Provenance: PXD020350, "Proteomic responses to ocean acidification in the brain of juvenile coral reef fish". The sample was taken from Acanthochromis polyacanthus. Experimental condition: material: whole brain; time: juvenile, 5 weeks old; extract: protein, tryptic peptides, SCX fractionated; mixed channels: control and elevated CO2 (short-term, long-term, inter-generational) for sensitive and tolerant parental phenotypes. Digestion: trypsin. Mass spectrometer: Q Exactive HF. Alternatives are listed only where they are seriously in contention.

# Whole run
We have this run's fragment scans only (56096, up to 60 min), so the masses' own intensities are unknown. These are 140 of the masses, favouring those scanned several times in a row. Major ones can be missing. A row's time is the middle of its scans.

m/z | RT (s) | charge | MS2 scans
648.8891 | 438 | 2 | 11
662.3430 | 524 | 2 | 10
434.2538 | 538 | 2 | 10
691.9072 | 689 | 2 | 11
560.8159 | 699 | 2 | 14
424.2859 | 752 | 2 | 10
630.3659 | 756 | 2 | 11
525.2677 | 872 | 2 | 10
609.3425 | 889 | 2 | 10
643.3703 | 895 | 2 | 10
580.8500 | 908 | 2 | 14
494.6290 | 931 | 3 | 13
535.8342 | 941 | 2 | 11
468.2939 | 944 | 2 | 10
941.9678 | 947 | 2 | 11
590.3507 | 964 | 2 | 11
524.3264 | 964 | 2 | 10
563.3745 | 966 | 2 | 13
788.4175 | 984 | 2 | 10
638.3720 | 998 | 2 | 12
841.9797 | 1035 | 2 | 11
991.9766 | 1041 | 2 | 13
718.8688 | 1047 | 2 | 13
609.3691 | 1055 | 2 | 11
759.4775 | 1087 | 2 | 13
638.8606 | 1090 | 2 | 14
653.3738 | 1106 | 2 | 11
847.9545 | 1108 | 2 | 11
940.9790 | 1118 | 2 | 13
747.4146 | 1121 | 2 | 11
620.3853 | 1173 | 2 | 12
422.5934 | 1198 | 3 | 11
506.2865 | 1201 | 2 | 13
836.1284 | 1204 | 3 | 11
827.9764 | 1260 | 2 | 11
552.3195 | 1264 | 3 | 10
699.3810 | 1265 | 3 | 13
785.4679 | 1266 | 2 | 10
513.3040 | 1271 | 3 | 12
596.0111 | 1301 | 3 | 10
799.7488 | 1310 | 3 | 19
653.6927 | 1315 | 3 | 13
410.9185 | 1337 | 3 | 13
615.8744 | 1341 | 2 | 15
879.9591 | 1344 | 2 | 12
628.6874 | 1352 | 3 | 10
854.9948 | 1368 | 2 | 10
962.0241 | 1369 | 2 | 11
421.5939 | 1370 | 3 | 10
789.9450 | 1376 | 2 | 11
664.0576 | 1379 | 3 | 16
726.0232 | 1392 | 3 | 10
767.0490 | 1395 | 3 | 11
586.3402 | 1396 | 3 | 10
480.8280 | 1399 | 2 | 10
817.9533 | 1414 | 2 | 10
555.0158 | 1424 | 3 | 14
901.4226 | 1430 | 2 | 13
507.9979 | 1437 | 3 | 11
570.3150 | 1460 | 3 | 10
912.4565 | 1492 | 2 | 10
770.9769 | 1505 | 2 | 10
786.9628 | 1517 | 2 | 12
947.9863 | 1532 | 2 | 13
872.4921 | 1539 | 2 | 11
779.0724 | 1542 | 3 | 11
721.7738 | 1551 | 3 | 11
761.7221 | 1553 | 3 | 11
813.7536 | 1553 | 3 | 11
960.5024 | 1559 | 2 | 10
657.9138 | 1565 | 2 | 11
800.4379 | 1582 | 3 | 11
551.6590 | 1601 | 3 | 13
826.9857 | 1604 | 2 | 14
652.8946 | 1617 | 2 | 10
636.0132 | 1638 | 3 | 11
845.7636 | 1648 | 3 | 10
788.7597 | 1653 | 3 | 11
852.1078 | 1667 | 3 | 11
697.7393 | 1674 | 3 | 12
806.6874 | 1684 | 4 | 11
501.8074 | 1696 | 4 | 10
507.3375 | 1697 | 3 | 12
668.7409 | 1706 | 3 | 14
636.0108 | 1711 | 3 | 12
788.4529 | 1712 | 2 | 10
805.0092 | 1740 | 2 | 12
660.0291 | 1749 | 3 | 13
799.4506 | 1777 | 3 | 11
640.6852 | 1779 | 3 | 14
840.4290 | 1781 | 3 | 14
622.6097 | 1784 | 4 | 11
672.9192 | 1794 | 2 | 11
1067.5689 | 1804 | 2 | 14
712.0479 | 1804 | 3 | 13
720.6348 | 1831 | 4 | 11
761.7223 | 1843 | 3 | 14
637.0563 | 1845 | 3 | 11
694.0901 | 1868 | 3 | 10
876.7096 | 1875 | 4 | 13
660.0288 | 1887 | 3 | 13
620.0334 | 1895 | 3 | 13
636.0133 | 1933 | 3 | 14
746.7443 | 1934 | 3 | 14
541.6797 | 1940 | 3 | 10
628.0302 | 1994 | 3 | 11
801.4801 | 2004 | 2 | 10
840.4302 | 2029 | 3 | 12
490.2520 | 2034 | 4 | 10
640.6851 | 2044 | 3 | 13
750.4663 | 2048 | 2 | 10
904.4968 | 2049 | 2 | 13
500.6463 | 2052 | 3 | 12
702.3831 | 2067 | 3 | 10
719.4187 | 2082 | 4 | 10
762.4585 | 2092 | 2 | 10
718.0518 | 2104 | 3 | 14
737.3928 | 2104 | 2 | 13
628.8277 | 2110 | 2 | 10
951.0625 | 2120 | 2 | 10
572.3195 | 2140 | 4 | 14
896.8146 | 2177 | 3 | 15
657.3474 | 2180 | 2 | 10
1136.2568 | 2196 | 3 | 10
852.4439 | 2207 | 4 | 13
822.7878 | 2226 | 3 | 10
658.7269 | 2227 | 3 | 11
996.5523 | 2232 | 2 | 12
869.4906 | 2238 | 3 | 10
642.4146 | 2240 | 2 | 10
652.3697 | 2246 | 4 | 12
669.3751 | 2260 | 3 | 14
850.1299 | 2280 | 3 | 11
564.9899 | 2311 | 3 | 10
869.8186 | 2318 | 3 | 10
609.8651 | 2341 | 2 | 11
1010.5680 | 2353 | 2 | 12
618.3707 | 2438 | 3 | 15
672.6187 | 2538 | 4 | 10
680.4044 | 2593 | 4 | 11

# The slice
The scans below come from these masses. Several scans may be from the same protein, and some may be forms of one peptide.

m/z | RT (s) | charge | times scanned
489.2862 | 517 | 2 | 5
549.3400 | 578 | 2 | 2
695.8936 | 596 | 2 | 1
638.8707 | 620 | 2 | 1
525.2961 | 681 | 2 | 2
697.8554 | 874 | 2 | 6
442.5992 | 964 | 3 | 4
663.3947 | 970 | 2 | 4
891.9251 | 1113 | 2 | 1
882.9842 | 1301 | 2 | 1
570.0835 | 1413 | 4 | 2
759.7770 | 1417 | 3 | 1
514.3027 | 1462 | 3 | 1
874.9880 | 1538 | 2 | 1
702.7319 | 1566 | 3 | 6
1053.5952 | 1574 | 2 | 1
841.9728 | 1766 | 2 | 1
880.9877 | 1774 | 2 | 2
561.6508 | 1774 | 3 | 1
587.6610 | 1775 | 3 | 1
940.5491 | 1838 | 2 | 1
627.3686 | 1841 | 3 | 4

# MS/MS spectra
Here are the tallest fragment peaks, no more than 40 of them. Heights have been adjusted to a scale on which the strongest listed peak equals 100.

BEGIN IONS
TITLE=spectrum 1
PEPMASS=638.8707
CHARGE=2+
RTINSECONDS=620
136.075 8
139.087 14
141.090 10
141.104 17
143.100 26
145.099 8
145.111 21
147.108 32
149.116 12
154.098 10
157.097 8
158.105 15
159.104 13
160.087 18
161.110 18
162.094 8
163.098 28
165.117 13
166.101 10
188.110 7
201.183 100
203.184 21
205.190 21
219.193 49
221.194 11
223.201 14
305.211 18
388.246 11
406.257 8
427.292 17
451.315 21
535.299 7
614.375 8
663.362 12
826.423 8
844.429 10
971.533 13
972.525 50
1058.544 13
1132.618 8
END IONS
Candidate: none found

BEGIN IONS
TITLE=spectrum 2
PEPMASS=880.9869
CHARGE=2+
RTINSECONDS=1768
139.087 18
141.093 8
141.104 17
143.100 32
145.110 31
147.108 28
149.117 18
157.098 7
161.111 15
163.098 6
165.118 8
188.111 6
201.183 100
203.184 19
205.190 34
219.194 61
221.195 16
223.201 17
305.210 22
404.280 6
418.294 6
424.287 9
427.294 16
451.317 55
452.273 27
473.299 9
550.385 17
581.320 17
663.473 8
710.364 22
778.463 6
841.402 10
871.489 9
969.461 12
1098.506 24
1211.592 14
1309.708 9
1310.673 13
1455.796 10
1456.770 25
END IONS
Candidate: (+304.21)-FEEMQEIVK(+304.21) 0.99
From: Protein NDRG2 (A0A3Q1EL78)
Peaks accounted for:
- 451.317: y_1
- 452.273: b_1
- 1098.506: b_6
- 305.210: cleaved tag
- 710.364: b_3
- 581.320: b_2
- 550.385: y_2
- 1211.592: b_7
- 1310.673: b_8
- 969.461: b_5
- 841.402: b_4
- 1309.708: y_8
- 424.287: a_1
- 663.473: y_3

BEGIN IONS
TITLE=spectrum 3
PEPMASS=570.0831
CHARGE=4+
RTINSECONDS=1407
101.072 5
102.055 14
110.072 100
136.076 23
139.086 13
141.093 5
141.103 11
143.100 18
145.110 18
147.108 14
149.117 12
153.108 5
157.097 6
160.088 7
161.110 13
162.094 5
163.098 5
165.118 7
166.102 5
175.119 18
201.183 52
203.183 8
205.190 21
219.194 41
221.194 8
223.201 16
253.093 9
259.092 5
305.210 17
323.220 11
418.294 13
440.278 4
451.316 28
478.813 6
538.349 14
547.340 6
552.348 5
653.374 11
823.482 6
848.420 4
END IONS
Candidate: (+304.21)-RPAILTFHDVGLDSK(+304.21) 0.90
From: Protein NDRG2 (A0A3Q1EL78)
Peaks accounted for:
- 110.072: immonium H
- 451.316: y_1
- 305.210: cleaved tag
- 538.349: y_2
- 653.374: y_3
- 823.482: y_5
- 478.813: b_6^2
- 552.348: b_7^2

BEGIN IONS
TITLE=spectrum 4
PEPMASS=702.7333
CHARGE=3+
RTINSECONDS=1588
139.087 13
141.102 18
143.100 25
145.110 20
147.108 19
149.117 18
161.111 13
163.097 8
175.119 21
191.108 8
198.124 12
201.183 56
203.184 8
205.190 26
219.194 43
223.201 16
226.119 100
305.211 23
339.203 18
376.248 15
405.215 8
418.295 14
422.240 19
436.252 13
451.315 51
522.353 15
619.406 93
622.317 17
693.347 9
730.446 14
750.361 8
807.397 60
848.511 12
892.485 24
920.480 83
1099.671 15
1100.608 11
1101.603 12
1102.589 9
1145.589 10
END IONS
Candidate: (+304.21)-MADAGGLPQLTQPAK(+304.21) 0.99
From: Protein NDRG2 (A0A3Q1EL78)
Peaks accounted for:
- 619.406: y_3
- 920.480: b_7
- 807.397: b_6
- 451.315: y_1
- 892.485: a_7
- 305.211: cleaved tag
- 339.203: internal LPQ
- 622.317: b_3
- 522.353: y_2
- 730.446: y_4-NH3
- 436.252: b_1
- 848.511: y_5
- 1145.589: b_9
- 693.347: b_4

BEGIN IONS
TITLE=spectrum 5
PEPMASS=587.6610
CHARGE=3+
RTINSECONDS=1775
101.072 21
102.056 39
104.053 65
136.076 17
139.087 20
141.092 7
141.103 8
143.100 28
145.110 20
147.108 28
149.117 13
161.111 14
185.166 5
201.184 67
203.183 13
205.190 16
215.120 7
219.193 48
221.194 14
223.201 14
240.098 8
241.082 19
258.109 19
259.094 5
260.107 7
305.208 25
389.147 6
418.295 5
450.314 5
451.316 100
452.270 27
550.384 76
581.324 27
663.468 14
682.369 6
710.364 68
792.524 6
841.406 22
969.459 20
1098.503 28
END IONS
The same neutral mass as scan 2, in a different charge state and at about the same time. Recurring here: that scan's b_2, b_3, b_4, b_5, b_6, y_1, y_2 and y_3.
Candidate: (+304.21)-FEEMQEIVK(+304.21) 0.99
From: Protein NDRG2 (A0A3Q1EL78)
Peaks accounted for:
- 451.316: y_1
- 550.384: y_2
- 710.364: b_3
- 104.053: immonium M
- 102.056: immonium E
- 1098.503: b_6
- 581.324: b_2
- 452.270: y_5-NH3^2
- 841.406: b_4
- 101.072: immonium Q
- 969.459: b_5
- 258.109: internal QE
- 241.082: internal EE-H2O
- 663.468: y_3
- 240.098: internal QE-H2O
- 260.107: internal MQ
- 389.147: internal EMQ
- 682.369: a_3
- 259.094: internal EE

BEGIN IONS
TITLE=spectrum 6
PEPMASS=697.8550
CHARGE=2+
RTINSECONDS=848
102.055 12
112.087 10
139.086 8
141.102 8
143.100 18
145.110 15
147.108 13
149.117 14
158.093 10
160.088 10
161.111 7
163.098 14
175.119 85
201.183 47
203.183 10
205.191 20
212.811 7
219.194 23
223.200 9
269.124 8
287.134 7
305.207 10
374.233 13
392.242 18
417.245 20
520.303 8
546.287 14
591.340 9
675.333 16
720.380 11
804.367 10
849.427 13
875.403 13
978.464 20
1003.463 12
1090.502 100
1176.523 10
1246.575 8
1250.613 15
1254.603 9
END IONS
Candidate: (+304.21)-SQAEEELER 0.99
From: Myc box-dependent-interacting protein 1 (A0A3Q1GHW3)
Peaks accounted for:
- 175.119: y_1
- 978.464: b_6
- 417.245: y_3
- 392.242: b_1
- 675.333: y_5
- 546.287: y_4
- 875.403: y_7
- 849.427: b_5
- 1003.463: y_8
- 102.055: immonium E
- 720.380: b_4
- 158.093: y_1-NH3
- 112.087: immonium R-NH3
- 804.367: y_6
- 591.340: b_3
- 520.303: b_2
- 287.134: y_2-NH3

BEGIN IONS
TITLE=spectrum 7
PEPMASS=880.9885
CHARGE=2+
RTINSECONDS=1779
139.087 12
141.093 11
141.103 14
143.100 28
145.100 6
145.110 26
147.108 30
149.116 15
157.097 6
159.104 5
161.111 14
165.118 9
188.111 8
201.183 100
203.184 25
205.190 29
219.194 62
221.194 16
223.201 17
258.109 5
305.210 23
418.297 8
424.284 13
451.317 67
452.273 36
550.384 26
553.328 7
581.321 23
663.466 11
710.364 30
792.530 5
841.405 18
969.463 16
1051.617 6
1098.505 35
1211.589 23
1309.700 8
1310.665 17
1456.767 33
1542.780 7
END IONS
Same neutral mass as scan 5, at another charge and at about the same time. Shared peaks include that scan's b_2, b_3, b_4, b_5, b_6, y_1, y_2 and y_3.
Candidate: (+304.21)-FEEMQEIVK(+304.21) 0.99
From: Protein NDRG2 (A0A3Q1EL78)
Peaks accounted for:
- 451.317: y_1
- 1098.505: b_6
- 710.364: b_3
- 550.384: y_2
- 581.321: b_2
- 305.210: cleaved tag
- 1211.589: b_7
- 841.405: b_4
- 1310.665: b_8
- 969.463: b_5
- 424.284: a_1
- 663.466: y_3
- 1309.700: y_8
- 553.328: a_2
- 1051.617: y_6

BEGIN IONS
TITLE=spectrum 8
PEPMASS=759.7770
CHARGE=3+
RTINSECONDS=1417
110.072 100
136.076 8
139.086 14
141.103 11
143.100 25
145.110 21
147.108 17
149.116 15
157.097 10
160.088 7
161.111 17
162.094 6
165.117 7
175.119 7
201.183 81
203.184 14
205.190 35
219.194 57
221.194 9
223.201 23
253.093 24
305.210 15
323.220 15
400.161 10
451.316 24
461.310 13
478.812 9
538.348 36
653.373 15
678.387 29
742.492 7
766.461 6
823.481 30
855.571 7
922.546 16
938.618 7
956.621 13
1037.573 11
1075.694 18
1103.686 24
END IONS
Same neutral mass as scan 3, in a different charge state and at about the same time. The peaks in common include scan 3's b_6^2, y_1, y_2, y_3 and y_5.
Candidate: (+304.21)-RPAILTFHDVGLDSK(+304.21) 0.99
From: Protein NDRG2 (A0A3Q1EL78)
Peaks accounted for:
- 110.072: immonium H
- 538.348: y_2
- 823.481: y_5
- 678.387: b_9^2
- 1103.686: b_7
- 451.316: y_1
- 253.093: internal HD
- 1075.694: a_7
- 922.546: y_6
- 305.210: cleaved tag
- 653.373: y_3
- 461.310: b_1
- 956.621: b_6
- 1037.573: y_7
- 157.097: internal VG
- 400.161: internal FHD
- 478.812: b_6^2
- 938.618: b_6-H2O
- 855.571: b_5
- 742.492: b_4
- 766.461: y_4

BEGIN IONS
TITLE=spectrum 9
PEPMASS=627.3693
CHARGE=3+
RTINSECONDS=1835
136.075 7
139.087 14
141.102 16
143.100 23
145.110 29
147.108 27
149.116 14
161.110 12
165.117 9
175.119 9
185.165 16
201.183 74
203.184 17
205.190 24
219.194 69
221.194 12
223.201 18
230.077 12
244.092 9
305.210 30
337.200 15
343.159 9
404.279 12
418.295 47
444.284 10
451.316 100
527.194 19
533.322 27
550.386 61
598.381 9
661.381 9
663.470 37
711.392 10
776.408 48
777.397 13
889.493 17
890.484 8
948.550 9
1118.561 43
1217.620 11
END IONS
Candidate: (+304.21)-LDQDLNDVLVK(+304.21) 0.99
From: Myc box-dependent-interacting protein 1 (A0A3Q1GHW3)
Peaks accounted for:
- 451.316: y_1
- 550.386: y_2
- 776.408: b_4
- 418.295: b_1
- 1118.561: b_7
- 663.470: y_3
- 305.210: cleaved tag
- 533.322: b_2
- 889.493: b_5
- 230.077: internal ND
- 1217.620: b_8
- 661.381: b_3
- 343.159: internal DLN
- 244.092: internal DQ

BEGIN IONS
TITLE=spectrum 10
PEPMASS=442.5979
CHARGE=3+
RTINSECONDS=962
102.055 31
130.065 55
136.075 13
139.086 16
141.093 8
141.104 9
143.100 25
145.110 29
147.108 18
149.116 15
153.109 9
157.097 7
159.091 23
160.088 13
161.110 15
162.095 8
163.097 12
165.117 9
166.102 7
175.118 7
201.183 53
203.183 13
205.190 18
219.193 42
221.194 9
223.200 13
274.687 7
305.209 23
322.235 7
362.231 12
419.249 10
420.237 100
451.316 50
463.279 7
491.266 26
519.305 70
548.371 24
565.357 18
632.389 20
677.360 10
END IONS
Candidate: (+304.21)-DIVEGGK(+304.21) 0.85
From: Cell adhesion molecule-related/down-regulated by oncogenes (A0A3Q1H7S1)
Peaks accounted for:
- 420.237: b_1
- 451.316: y_1
- 102.055: immonium E
- 632.389: b_3
- 565.357: y_3

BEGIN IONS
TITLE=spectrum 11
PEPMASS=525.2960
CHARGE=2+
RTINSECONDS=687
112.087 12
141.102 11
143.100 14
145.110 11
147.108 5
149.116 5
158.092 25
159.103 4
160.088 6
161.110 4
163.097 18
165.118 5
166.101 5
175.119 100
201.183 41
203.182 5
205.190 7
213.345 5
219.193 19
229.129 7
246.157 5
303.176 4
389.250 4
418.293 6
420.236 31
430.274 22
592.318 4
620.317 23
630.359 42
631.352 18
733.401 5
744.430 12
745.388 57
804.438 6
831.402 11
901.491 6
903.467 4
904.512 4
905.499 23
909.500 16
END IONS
Candidate: (+304.21)-DAELAAR 0.99
From: Protein NDRG2 (A0A3Q1EL78)
Peaks accounted for:
- 175.119: y_1
- 630.359: y_6
- 420.236: b_1
- 158.092: y_1-NH3
- 620.317: b_3
- 430.274: y_4
- 112.087: immonium R-NH3
- 229.129: y_2-NH3
- 804.438: b_5
- 733.401: b_4
- 246.157: y_2
- 592.318: a_3

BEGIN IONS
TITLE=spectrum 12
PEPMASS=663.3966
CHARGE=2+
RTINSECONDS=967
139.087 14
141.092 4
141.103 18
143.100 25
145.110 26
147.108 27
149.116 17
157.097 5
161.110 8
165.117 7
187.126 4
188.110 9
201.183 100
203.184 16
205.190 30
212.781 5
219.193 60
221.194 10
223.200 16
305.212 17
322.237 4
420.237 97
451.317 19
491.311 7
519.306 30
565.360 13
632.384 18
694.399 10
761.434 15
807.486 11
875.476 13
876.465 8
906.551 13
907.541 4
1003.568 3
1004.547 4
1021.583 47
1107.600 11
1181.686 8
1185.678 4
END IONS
Same neutral mass as scan 10, at another charge and at about the same time. Shared peaks include that scan's b_1, b_3, y_1 and y_3.
Candidate: (+304.21)-DIVEGGK(+304.21) 0.55 / (+304.21)-DVIEGGK(+304.21) 0.35
From: Cell adhesion molecule-related/down-regulated by oncogenes (A0A3Q1H7S1), if the peptide is right
Peaks accounted for (first sequence):
- 420.237: b_1
- 451.317: y_1
- 632.384: b_3
- 305.212: cleaved tag
- 761.434: b_4
- 875.476: b_6
- 565.360: y_3
- 906.551: y_6
- 694.399: y_4
- 491.311: y_2-NH3

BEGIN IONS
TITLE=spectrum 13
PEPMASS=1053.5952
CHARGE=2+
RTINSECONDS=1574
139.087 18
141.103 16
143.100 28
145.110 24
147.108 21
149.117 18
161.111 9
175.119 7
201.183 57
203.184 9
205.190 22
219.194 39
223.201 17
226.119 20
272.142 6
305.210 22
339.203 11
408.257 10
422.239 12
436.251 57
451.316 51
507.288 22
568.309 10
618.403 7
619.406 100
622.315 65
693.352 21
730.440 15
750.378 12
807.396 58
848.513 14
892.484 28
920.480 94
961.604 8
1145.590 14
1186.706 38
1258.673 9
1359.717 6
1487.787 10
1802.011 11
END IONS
The same neutral mass as scan 4, in a different charge state and at about the same time. Recurring here: that scan's b_3, b_4, b_6, b_7, b_9, y_1, y_3 and y_5.
Candidate: (+304.21)-MADAGGLPQLTQPAK(+304.21) 0.99
From: Protein NDRG2 (A0A3Q1EL78)
Peaks accounted for:
- 619.406: y_3
- 920.480: b_7
- 622.315: b_3
- 807.396: b_6
- 436.251: b_1
- 451.316: y_1
- 1186.706: y_8
- 892.484: a_7
- 507.288: b_2
- 305.210: cleaved tag
- 693.352: b_4
- 226.119: internal PQ
- 730.440: y_4-NH3
- 848.513: y_5
- 1145.590: b_9
- 750.378: b_5
- 339.203: internal LPQ
- 568.309: internal PQLTQ
- 408.257: a_1
- 1487.787: b_12
- 1258.673: b_10
- 961.604: y_6
- 1359.717: b_11

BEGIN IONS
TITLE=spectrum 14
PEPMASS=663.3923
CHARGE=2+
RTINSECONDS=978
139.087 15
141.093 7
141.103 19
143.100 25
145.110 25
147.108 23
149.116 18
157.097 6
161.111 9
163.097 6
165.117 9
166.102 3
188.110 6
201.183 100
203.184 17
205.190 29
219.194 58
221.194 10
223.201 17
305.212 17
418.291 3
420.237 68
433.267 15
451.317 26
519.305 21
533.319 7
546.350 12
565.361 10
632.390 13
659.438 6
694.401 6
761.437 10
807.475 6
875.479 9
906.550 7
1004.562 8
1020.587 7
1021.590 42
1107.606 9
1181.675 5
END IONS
The same neutral mass as scan 10, at another charge and at about the same time. The peaks in common include scan 10's b_1, b_3, y_1 and y_3.
Candidate: (+304.21)-DIVEGGK(+304.21) 0.90
From: Cell adhesion molecule-related/down-regulated by oncogenes (A0A3Q1H7S1)
Peaks accounted for:
- 420.237: b_1
- 451.317: y_1
- 305.212: cleaved tag
- 632.390: b_3
- 565.361: y_3
- 761.437: b_4
- 875.479: b_6
- 906.550: y_6
- 533.319: b_2
- 694.401: y_4

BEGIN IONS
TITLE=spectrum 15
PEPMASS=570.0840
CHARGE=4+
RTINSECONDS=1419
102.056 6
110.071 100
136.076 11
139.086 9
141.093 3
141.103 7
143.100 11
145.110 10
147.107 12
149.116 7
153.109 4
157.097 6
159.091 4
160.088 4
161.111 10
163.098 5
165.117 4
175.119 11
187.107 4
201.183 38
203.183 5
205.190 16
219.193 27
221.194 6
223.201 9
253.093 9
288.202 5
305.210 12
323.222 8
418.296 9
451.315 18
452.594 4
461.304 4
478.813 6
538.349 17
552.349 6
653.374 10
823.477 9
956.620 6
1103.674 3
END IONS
Same neutral mass as scan 8, in a different charge state and at about the same time. Recurring here: scan 8's b_6, b_6^2, b_7, y_1, y_2, y_3 and y_5.
Candidate: (+304.21)-RPAILTFHDVGLDSK(+304.21) 0.99
From: Protein NDRG2 (A0A3Q1EL78)
Peaks accounted for:
- 110.071: immonium H
- 451.315: y_1
- 538.349: y_2
- 305.210: cleaved tag
- 653.374: y_3
- 823.477: y_5
- 478.813: b_6^2
- 552.349: b_7^2
- 956.620: b_6
- 452.594: b_9^3
- 1103.674: b_7

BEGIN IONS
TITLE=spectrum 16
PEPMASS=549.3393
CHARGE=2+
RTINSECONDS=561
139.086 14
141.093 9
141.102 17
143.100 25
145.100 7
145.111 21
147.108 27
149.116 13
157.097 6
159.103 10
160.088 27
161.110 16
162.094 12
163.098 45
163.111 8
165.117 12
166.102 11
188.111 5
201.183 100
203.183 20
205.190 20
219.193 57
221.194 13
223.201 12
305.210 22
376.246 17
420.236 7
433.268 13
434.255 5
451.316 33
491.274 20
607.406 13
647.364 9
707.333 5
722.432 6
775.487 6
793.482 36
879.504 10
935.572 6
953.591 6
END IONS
Candidate: no confident match

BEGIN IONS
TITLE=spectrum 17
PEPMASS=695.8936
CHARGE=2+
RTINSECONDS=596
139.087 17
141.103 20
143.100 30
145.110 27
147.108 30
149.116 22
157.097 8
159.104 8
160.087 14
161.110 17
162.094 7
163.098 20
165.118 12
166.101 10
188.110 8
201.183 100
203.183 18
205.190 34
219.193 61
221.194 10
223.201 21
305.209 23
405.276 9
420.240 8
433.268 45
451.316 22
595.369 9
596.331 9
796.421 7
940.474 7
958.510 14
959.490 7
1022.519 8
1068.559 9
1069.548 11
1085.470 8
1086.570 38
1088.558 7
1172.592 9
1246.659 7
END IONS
Candidate: (+304.21)-QYAEGSK(+304.21) 0.99
From: Myc box-dependent-interacting protein 1 (A0A3Q1GHW3)
Peaks accounted for:
- 433.268: b_1
- 305.209: cleaved tag
- 451.316: y_1
- 958.510: y_6
- 405.276: a_1
- 595.369: y_3
- 596.331: b_2

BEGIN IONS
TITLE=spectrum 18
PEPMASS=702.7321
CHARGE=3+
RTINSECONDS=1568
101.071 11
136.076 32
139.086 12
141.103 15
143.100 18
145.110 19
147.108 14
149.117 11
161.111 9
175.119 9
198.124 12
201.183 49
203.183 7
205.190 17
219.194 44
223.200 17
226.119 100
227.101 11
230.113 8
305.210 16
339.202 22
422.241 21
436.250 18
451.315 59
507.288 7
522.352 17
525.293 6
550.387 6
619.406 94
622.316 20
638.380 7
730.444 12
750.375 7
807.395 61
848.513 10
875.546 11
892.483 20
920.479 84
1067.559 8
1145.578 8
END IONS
Same neutral mass as scan 13, in a different charge state and at about the same time. The peaks in common include that scan's b_3, b_5, b_6, b_7, b_9, y_1, y_3 and y_5.
Candidate: (+304.21)-MADAGGLPQLTQPAK(+304.21) 0.99
From: Protein NDRG2 (A0A3Q1EL78)
Peaks accounted for:
- 226.119: internal PQ
- 619.406: y_3
- 920.479: b_7
- 807.395: b_6
- 451.315: y_1
- 339.202: internal LPQ
- 892.483: a_7
- 622.316: b_3
- 436.250: b_1
- 522.352: y_2
- 305.210: cleaved tag
- 198.124: internal PQ-CO
- 730.444: y_4-NH3
- 101.071: immonium Q
- 848.513: y_5
- 230.113: internal TQ
- 1145.578: b_9
- 507.288: b_2
- 750.375: b_5

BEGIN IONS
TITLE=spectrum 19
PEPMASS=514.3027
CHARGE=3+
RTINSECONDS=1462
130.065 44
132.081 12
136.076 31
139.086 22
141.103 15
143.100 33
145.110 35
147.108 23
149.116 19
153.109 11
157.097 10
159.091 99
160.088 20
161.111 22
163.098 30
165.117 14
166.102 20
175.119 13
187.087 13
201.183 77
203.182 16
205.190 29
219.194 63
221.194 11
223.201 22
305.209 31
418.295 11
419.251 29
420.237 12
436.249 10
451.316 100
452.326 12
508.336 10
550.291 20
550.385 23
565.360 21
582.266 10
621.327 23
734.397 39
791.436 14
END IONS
Candidate: (+304.21)-NLSDWAVK(+304.21) 0.99
From: Si:ch211-153b23.5 (A0A3Q1G2M8)
Peaks accounted for:
- 451.316: y_1
- 159.091: immonium W
- 734.397: b_4
- 419.251: b_1
- 550.385: y_2

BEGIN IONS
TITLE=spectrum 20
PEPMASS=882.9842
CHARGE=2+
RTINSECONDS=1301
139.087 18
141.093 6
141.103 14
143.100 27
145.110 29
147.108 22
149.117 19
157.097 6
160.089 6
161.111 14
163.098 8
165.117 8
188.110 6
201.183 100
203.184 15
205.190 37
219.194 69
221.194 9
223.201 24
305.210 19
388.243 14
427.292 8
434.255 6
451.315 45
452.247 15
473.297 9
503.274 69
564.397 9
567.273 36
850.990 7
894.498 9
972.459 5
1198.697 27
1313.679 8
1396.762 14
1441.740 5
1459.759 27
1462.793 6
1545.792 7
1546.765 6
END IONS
Candidate: (+304.21)-M(+15.99)DPTTTSFLK(+304.21) 0.90
From: Protein NDRG2 (A0A3Q1EL78)
Peaks accounted for:
- 503.274: b_2-CH4SO
- 451.315: y_1
- 567.273: b_2
- 1198.697: y_8
- 305.210: cleaved tag
- 452.247: b_1
- 564.397: y_2

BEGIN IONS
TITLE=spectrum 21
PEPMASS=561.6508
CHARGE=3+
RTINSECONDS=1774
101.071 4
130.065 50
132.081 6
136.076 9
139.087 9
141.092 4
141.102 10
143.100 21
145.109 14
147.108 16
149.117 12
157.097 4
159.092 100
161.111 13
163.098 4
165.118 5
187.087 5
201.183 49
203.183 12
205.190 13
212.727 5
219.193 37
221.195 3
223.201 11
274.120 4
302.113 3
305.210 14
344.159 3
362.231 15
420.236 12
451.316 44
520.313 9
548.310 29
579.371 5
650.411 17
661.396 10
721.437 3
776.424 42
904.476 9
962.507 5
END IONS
Candidate: (+304.21)-GWIDWAAQK(+304.21) 0.99
From: Protein NDRG2 (A0A3Q1EL78)
Peaks accounted for:
- 159.092: immonium W
- 451.316: y_1
- 776.424: b_4
- 548.310: b_2
- 650.411: y_3
- 362.231: b_1
- 305.210: cleaved tag
- 661.396: b_3
- 520.313: a_2
- 579.371: y_2
- 962.507: b_5
- 101.071: immonium Q
- 274.120: internal DW-CO
- 302.113: internal DW
- 721.437: y_4

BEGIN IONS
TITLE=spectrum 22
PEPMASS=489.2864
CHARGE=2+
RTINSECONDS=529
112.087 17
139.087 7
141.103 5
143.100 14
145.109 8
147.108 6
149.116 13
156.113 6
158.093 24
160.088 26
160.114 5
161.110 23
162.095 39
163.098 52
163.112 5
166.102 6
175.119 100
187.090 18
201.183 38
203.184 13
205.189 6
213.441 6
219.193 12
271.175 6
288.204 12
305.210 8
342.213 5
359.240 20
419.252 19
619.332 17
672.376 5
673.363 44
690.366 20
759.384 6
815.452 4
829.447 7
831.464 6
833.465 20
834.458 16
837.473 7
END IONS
Candidate: (+304.21)-GDAAALR 0.40
From: Ribonuclease A-domain domain-containing protein (A0A3Q1FN41), if the peptide is right
Peaks accounted for:
- 175.119: y_1
- 158.093: y_1-NH3
- 359.240: y_3
- 690.366: b_5
- 112.087: immonium R-NH3
- 619.332: b_4
- 288.204: y_2
- 305.210: cleaved tag
- 271.175: y_2-NH3
- 342.213: y_3-NH3

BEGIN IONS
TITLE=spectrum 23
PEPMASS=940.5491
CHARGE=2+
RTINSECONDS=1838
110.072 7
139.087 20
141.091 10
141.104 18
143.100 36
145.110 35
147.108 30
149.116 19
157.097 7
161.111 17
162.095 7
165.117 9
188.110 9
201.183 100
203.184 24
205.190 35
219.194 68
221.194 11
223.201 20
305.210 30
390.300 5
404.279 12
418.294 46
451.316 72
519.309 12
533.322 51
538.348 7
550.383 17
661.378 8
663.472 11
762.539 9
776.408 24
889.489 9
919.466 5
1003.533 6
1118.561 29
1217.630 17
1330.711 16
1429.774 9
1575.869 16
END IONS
Same neutral mass as scan 9, at another charge and at about the same time. Recurring here: scan 9's b_3, b_4, b_5, b_7, b_8, y_1, y_2 and y_3.
Candidate: (+304.21)-LDQDLNDVLVK(+304.21) 0.99
From: Myc box-dependent-interacting protein 1 (A0A3Q1GHW3)
Peaks accounted for:
- 451.316: y_1
- 533.322: b_2
- 418.294: b_1
- 305.210: cleaved tag
- 1118.561: b_7
- 776.408: b_4
- 1217.630: b_8
- 550.383: y_2
- 1330.711: b_9
- 663.472: y_3
- 1429.774: b_10
- 762.539: y_4
- 889.489: b_5
- 661.378: b_3
- 1003.533: b_6
- 390.300: a_1

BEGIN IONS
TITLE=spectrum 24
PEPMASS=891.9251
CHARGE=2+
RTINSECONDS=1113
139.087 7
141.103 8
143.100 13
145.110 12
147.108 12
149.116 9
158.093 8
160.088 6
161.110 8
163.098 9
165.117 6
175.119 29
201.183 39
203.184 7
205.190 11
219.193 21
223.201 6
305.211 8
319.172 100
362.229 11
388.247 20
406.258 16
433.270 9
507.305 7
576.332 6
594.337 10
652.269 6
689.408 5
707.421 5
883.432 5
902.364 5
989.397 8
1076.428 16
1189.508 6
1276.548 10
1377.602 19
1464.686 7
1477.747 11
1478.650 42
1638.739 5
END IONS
Candidate: (+304.21)-TTSLSSSYSMDGSR 0.99
From: Protein NDRG2 (A0A3Q1EL78)
Peaks accounted for:
- 319.172: y_3
- 175.119: y_1
- 1377.602: y_13
- 406.258: b_1
- 1076.428: y_10
- 594.337: b_3
- 1276.548: y_12
- 989.397: y_9
- 158.093: y_1-NH3
- 305.211: cleaved tag
- 1464.686: b_11
- 507.305: b_2
- 576.332: b_3-H2O
- 1189.508: y_11
- 652.269: y_6
- 707.421: b_4
- 902.364: y_8
- 689.408: b_4-H2O

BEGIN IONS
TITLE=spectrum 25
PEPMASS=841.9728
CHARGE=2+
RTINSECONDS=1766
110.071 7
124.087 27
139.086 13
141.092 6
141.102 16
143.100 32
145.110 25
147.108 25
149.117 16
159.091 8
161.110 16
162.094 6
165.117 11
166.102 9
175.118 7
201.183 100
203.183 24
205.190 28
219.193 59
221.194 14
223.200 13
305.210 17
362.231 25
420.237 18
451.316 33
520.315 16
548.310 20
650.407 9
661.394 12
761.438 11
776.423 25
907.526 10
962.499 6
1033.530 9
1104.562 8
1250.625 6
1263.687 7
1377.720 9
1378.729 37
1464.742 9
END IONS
The same neutral mass as scan 21, at another charge and at about the same time. Recurring here: scan 21's b_1, b_2, b_3, b_4, b_5, y_1 and y_3.
Candidate: (+304.21)-GWIDWAAQK(+304.21) 0.99
From: Protein NDRG2 (A0A3Q1EL78)
Peaks accounted for:
- 451.316: y_1
- 362.231: b_1
- 776.423: b_4
- 548.310: b_2
- 305.210: cleaved tag
- 520.315: a_2
- 661.394: b_3
- 907.526: y_5
- 650.407: y_3
- 1033.530: b_6
- 159.091: immonium W
- 1104.562: b_7
- 962.499: b_5

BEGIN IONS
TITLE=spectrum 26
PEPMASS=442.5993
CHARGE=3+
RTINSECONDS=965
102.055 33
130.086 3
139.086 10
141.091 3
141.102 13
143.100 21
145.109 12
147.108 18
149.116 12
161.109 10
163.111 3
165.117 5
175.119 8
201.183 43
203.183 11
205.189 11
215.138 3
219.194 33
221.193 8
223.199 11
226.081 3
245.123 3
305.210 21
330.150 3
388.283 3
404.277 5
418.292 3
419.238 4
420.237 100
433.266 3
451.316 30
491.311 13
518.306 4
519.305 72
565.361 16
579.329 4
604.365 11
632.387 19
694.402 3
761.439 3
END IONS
Same precursor as scan 10 and at about the same time. Recurring here: scan 10's b_1, b_3, y_1 and y_3.
Candidate: (+304.21)-DIVEGGK(+304.21) 0.85 / (+304.21)-DVIEGGK(+304.21) 0.05
From: Cell adhesion molecule-related/down-regulated by oncogenes (A0A3Q1H7S1)
Peaks accounted for (first sequence):
- 420.237: b_1
- 102.055: immonium E
- 451.316: y_1
- 305.210: cleaved tag
- 632.387: b_3
- 565.361: y_3
- 491.311: y_2-NH3
- 694.402: y_4
- 761.439: b_4

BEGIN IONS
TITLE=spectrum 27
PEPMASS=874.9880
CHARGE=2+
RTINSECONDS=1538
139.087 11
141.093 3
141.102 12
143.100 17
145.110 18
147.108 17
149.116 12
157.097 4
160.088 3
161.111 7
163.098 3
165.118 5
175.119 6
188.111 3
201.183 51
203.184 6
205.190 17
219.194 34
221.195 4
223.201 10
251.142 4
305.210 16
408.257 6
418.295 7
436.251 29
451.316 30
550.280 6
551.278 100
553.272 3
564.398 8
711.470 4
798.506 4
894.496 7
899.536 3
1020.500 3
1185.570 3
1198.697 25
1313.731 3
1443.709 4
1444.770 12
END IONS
Against scan 20, the neutral mass is about 15.99 Da lighter. Recurring here: scan 20's y_1, y_2 and y_8. Shifted by that mass: scan 20's b_1 to 436.251, b_2 to 551.278.
Candidate: (+304.21)-MDPTTTSFLK(+304.21) 0.99
From: Protein NDRG2 (A0A3Q1EL78)
Peaks accounted for:
- 551.278: b_2
- 451.316: y_1
- 436.251: b_1
- 1198.697: y_8
- 305.210: cleaved tag
- 564.398: y_2
- 408.257: a_1
- 798.506: y_4
- 711.470: y_3
- 1313.731: y_9
- 1185.570: b_8
- 1020.500: b_7-H2O
- 899.536: y_5

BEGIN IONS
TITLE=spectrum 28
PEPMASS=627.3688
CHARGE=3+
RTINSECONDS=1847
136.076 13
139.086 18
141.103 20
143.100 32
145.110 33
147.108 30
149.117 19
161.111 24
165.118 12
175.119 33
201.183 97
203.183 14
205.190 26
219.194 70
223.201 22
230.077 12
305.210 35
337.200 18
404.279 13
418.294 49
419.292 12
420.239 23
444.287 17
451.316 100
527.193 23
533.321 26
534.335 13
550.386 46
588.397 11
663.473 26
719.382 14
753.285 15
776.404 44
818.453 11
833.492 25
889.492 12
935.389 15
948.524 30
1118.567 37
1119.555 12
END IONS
The same neutral mass as scan 23, in a different charge state and at about the same time. Recurring here: scan 23's b_1, b_2, b_4, b_5, b_7, y_1, y_2 and y_3.
Candidate: (+304.21)-LDQDLNDVLVK(+304.21) 0.99
From: Myc box-dependent-interacting protein 1 (A0A3Q1GHW3)
Peaks accounted for:
- 451.316: y_1
- 418.294: b_1
- 550.386: y_2
- 776.404: b_4
- 1118.567: b_7
- 305.210: cleaved tag
- 533.321: b_2
- 663.473: y_3
- 889.492: b_5

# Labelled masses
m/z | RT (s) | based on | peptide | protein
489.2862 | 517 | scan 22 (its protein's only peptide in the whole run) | (+304.21)-GDAAALR (only a guess) | Ribonuclease A-domain domain-containing protein (A0A3Q1FN41), if the peptide is right (rests on one peptide)
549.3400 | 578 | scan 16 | no label | -
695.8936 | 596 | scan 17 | (+304.21)-QYAEGSK(+304.21) | Myc box-dependent-interacting protein 1 (A0A3Q1GHW3)
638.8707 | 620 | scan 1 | no label | -
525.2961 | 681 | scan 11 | (+304.21)-DAELAAR | Protein NDRG2 (A0A3Q1EL78)
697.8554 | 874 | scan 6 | (+304.21)-SQAEEELER | Myc box-dependent-interacting protein 1 (A0A3Q1GHW3)
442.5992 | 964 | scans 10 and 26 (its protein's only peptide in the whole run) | (+304.21)-DIVEGGK(+304.21) | Cell adhesion molecule-related/down-regulated by oncogenes (A0A3Q1H7S1) (rests on one peptide)
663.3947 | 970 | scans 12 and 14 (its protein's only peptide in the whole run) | (+304.21)-DIVEGGK(+304.21) | Cell adhesion molecule-related/down-regulated by oncogenes (A0A3Q1H7S1) (rests on one peptide)
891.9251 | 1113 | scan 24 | (+304.21)-TTSLSSSYSMDGSR | Protein NDRG2 (A0A3Q1EL78)
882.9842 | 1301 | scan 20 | (+304.21)-M(+15.99)DPTTTSFLK(+304.21) | Protein NDRG2 (A0A3Q1EL78)
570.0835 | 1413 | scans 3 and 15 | (+304.21)-RPAILTFHDVGLDSK(+304.21) | Protein NDRG2 (A0A3Q1EL78)
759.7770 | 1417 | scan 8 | (+304.21)-RPAILTFHDVGLDSK(+304.21) | Protein NDRG2 (A0A3Q1EL78)
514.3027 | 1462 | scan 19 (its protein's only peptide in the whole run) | (+304.21)-NLSDWAVK(+304.21) | Si:ch211-153b23.5 (A0A3Q1G2M8) (rests on one peptide)
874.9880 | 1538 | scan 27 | (+304.21)-MDPTTTSFLK(+304.21) | Protein NDRG2 (A0A3Q1EL78)
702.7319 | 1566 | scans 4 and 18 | (+304.21)-MADAGGLPQLTQPAK(+304.21) | Protein NDRG2 (A0A3Q1EL78)
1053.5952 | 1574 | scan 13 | (+304.21)-MADAGGLPQLTQPAK(+304.21) | Protein NDRG2 (A0A3Q1EL78)
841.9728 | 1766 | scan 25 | (+304.21)-GWIDWAAQK(+304.21) | Protein NDRG2 (A0A3Q1EL78)
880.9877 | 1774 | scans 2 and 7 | (+304.21)-FEEMQEIVK(+304.21) | Protein NDRG2 (A0A3Q1EL78)
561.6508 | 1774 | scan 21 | (+304.21)-GWIDWAAQK(+304.21) | Protein NDRG2 (A0A3Q1EL78)
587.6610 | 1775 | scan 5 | (+304.21)-FEEMQEIVK(+304.21) | Protein NDRG2 (A0A3Q1EL78)
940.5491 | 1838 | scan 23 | (+304.21)-LDQDLNDVLVK(+304.21) | Myc box-dependent-interacting protein 1 (A0A3Q1GHW3)
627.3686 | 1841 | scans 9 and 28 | (+304.21)-LDQDLNDVLVK(+304.21) | Myc box-dependent-interacting protein 1 (A0A3Q1GHW3)

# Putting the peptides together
- Scans 2, 3, 4, 5, 7, 8, 11, 13, 15, 18, 20, 21, 24, 25 and 27: 7 peptides of Protein NDRG2 (A0A3Q1EL78). These scans cover residues 26-32, 62-76, 85-93, 177-185, 276-300 and 328-341 of its 368 residues.
- Scans 6, 9, 17, 23 and 28: 3 peptides of Myc box-dependent-interacting protein 1 (A0A3Q1GHW3). These scans cover residues 55-61, 205-213 and 261-271 of its 633 residues.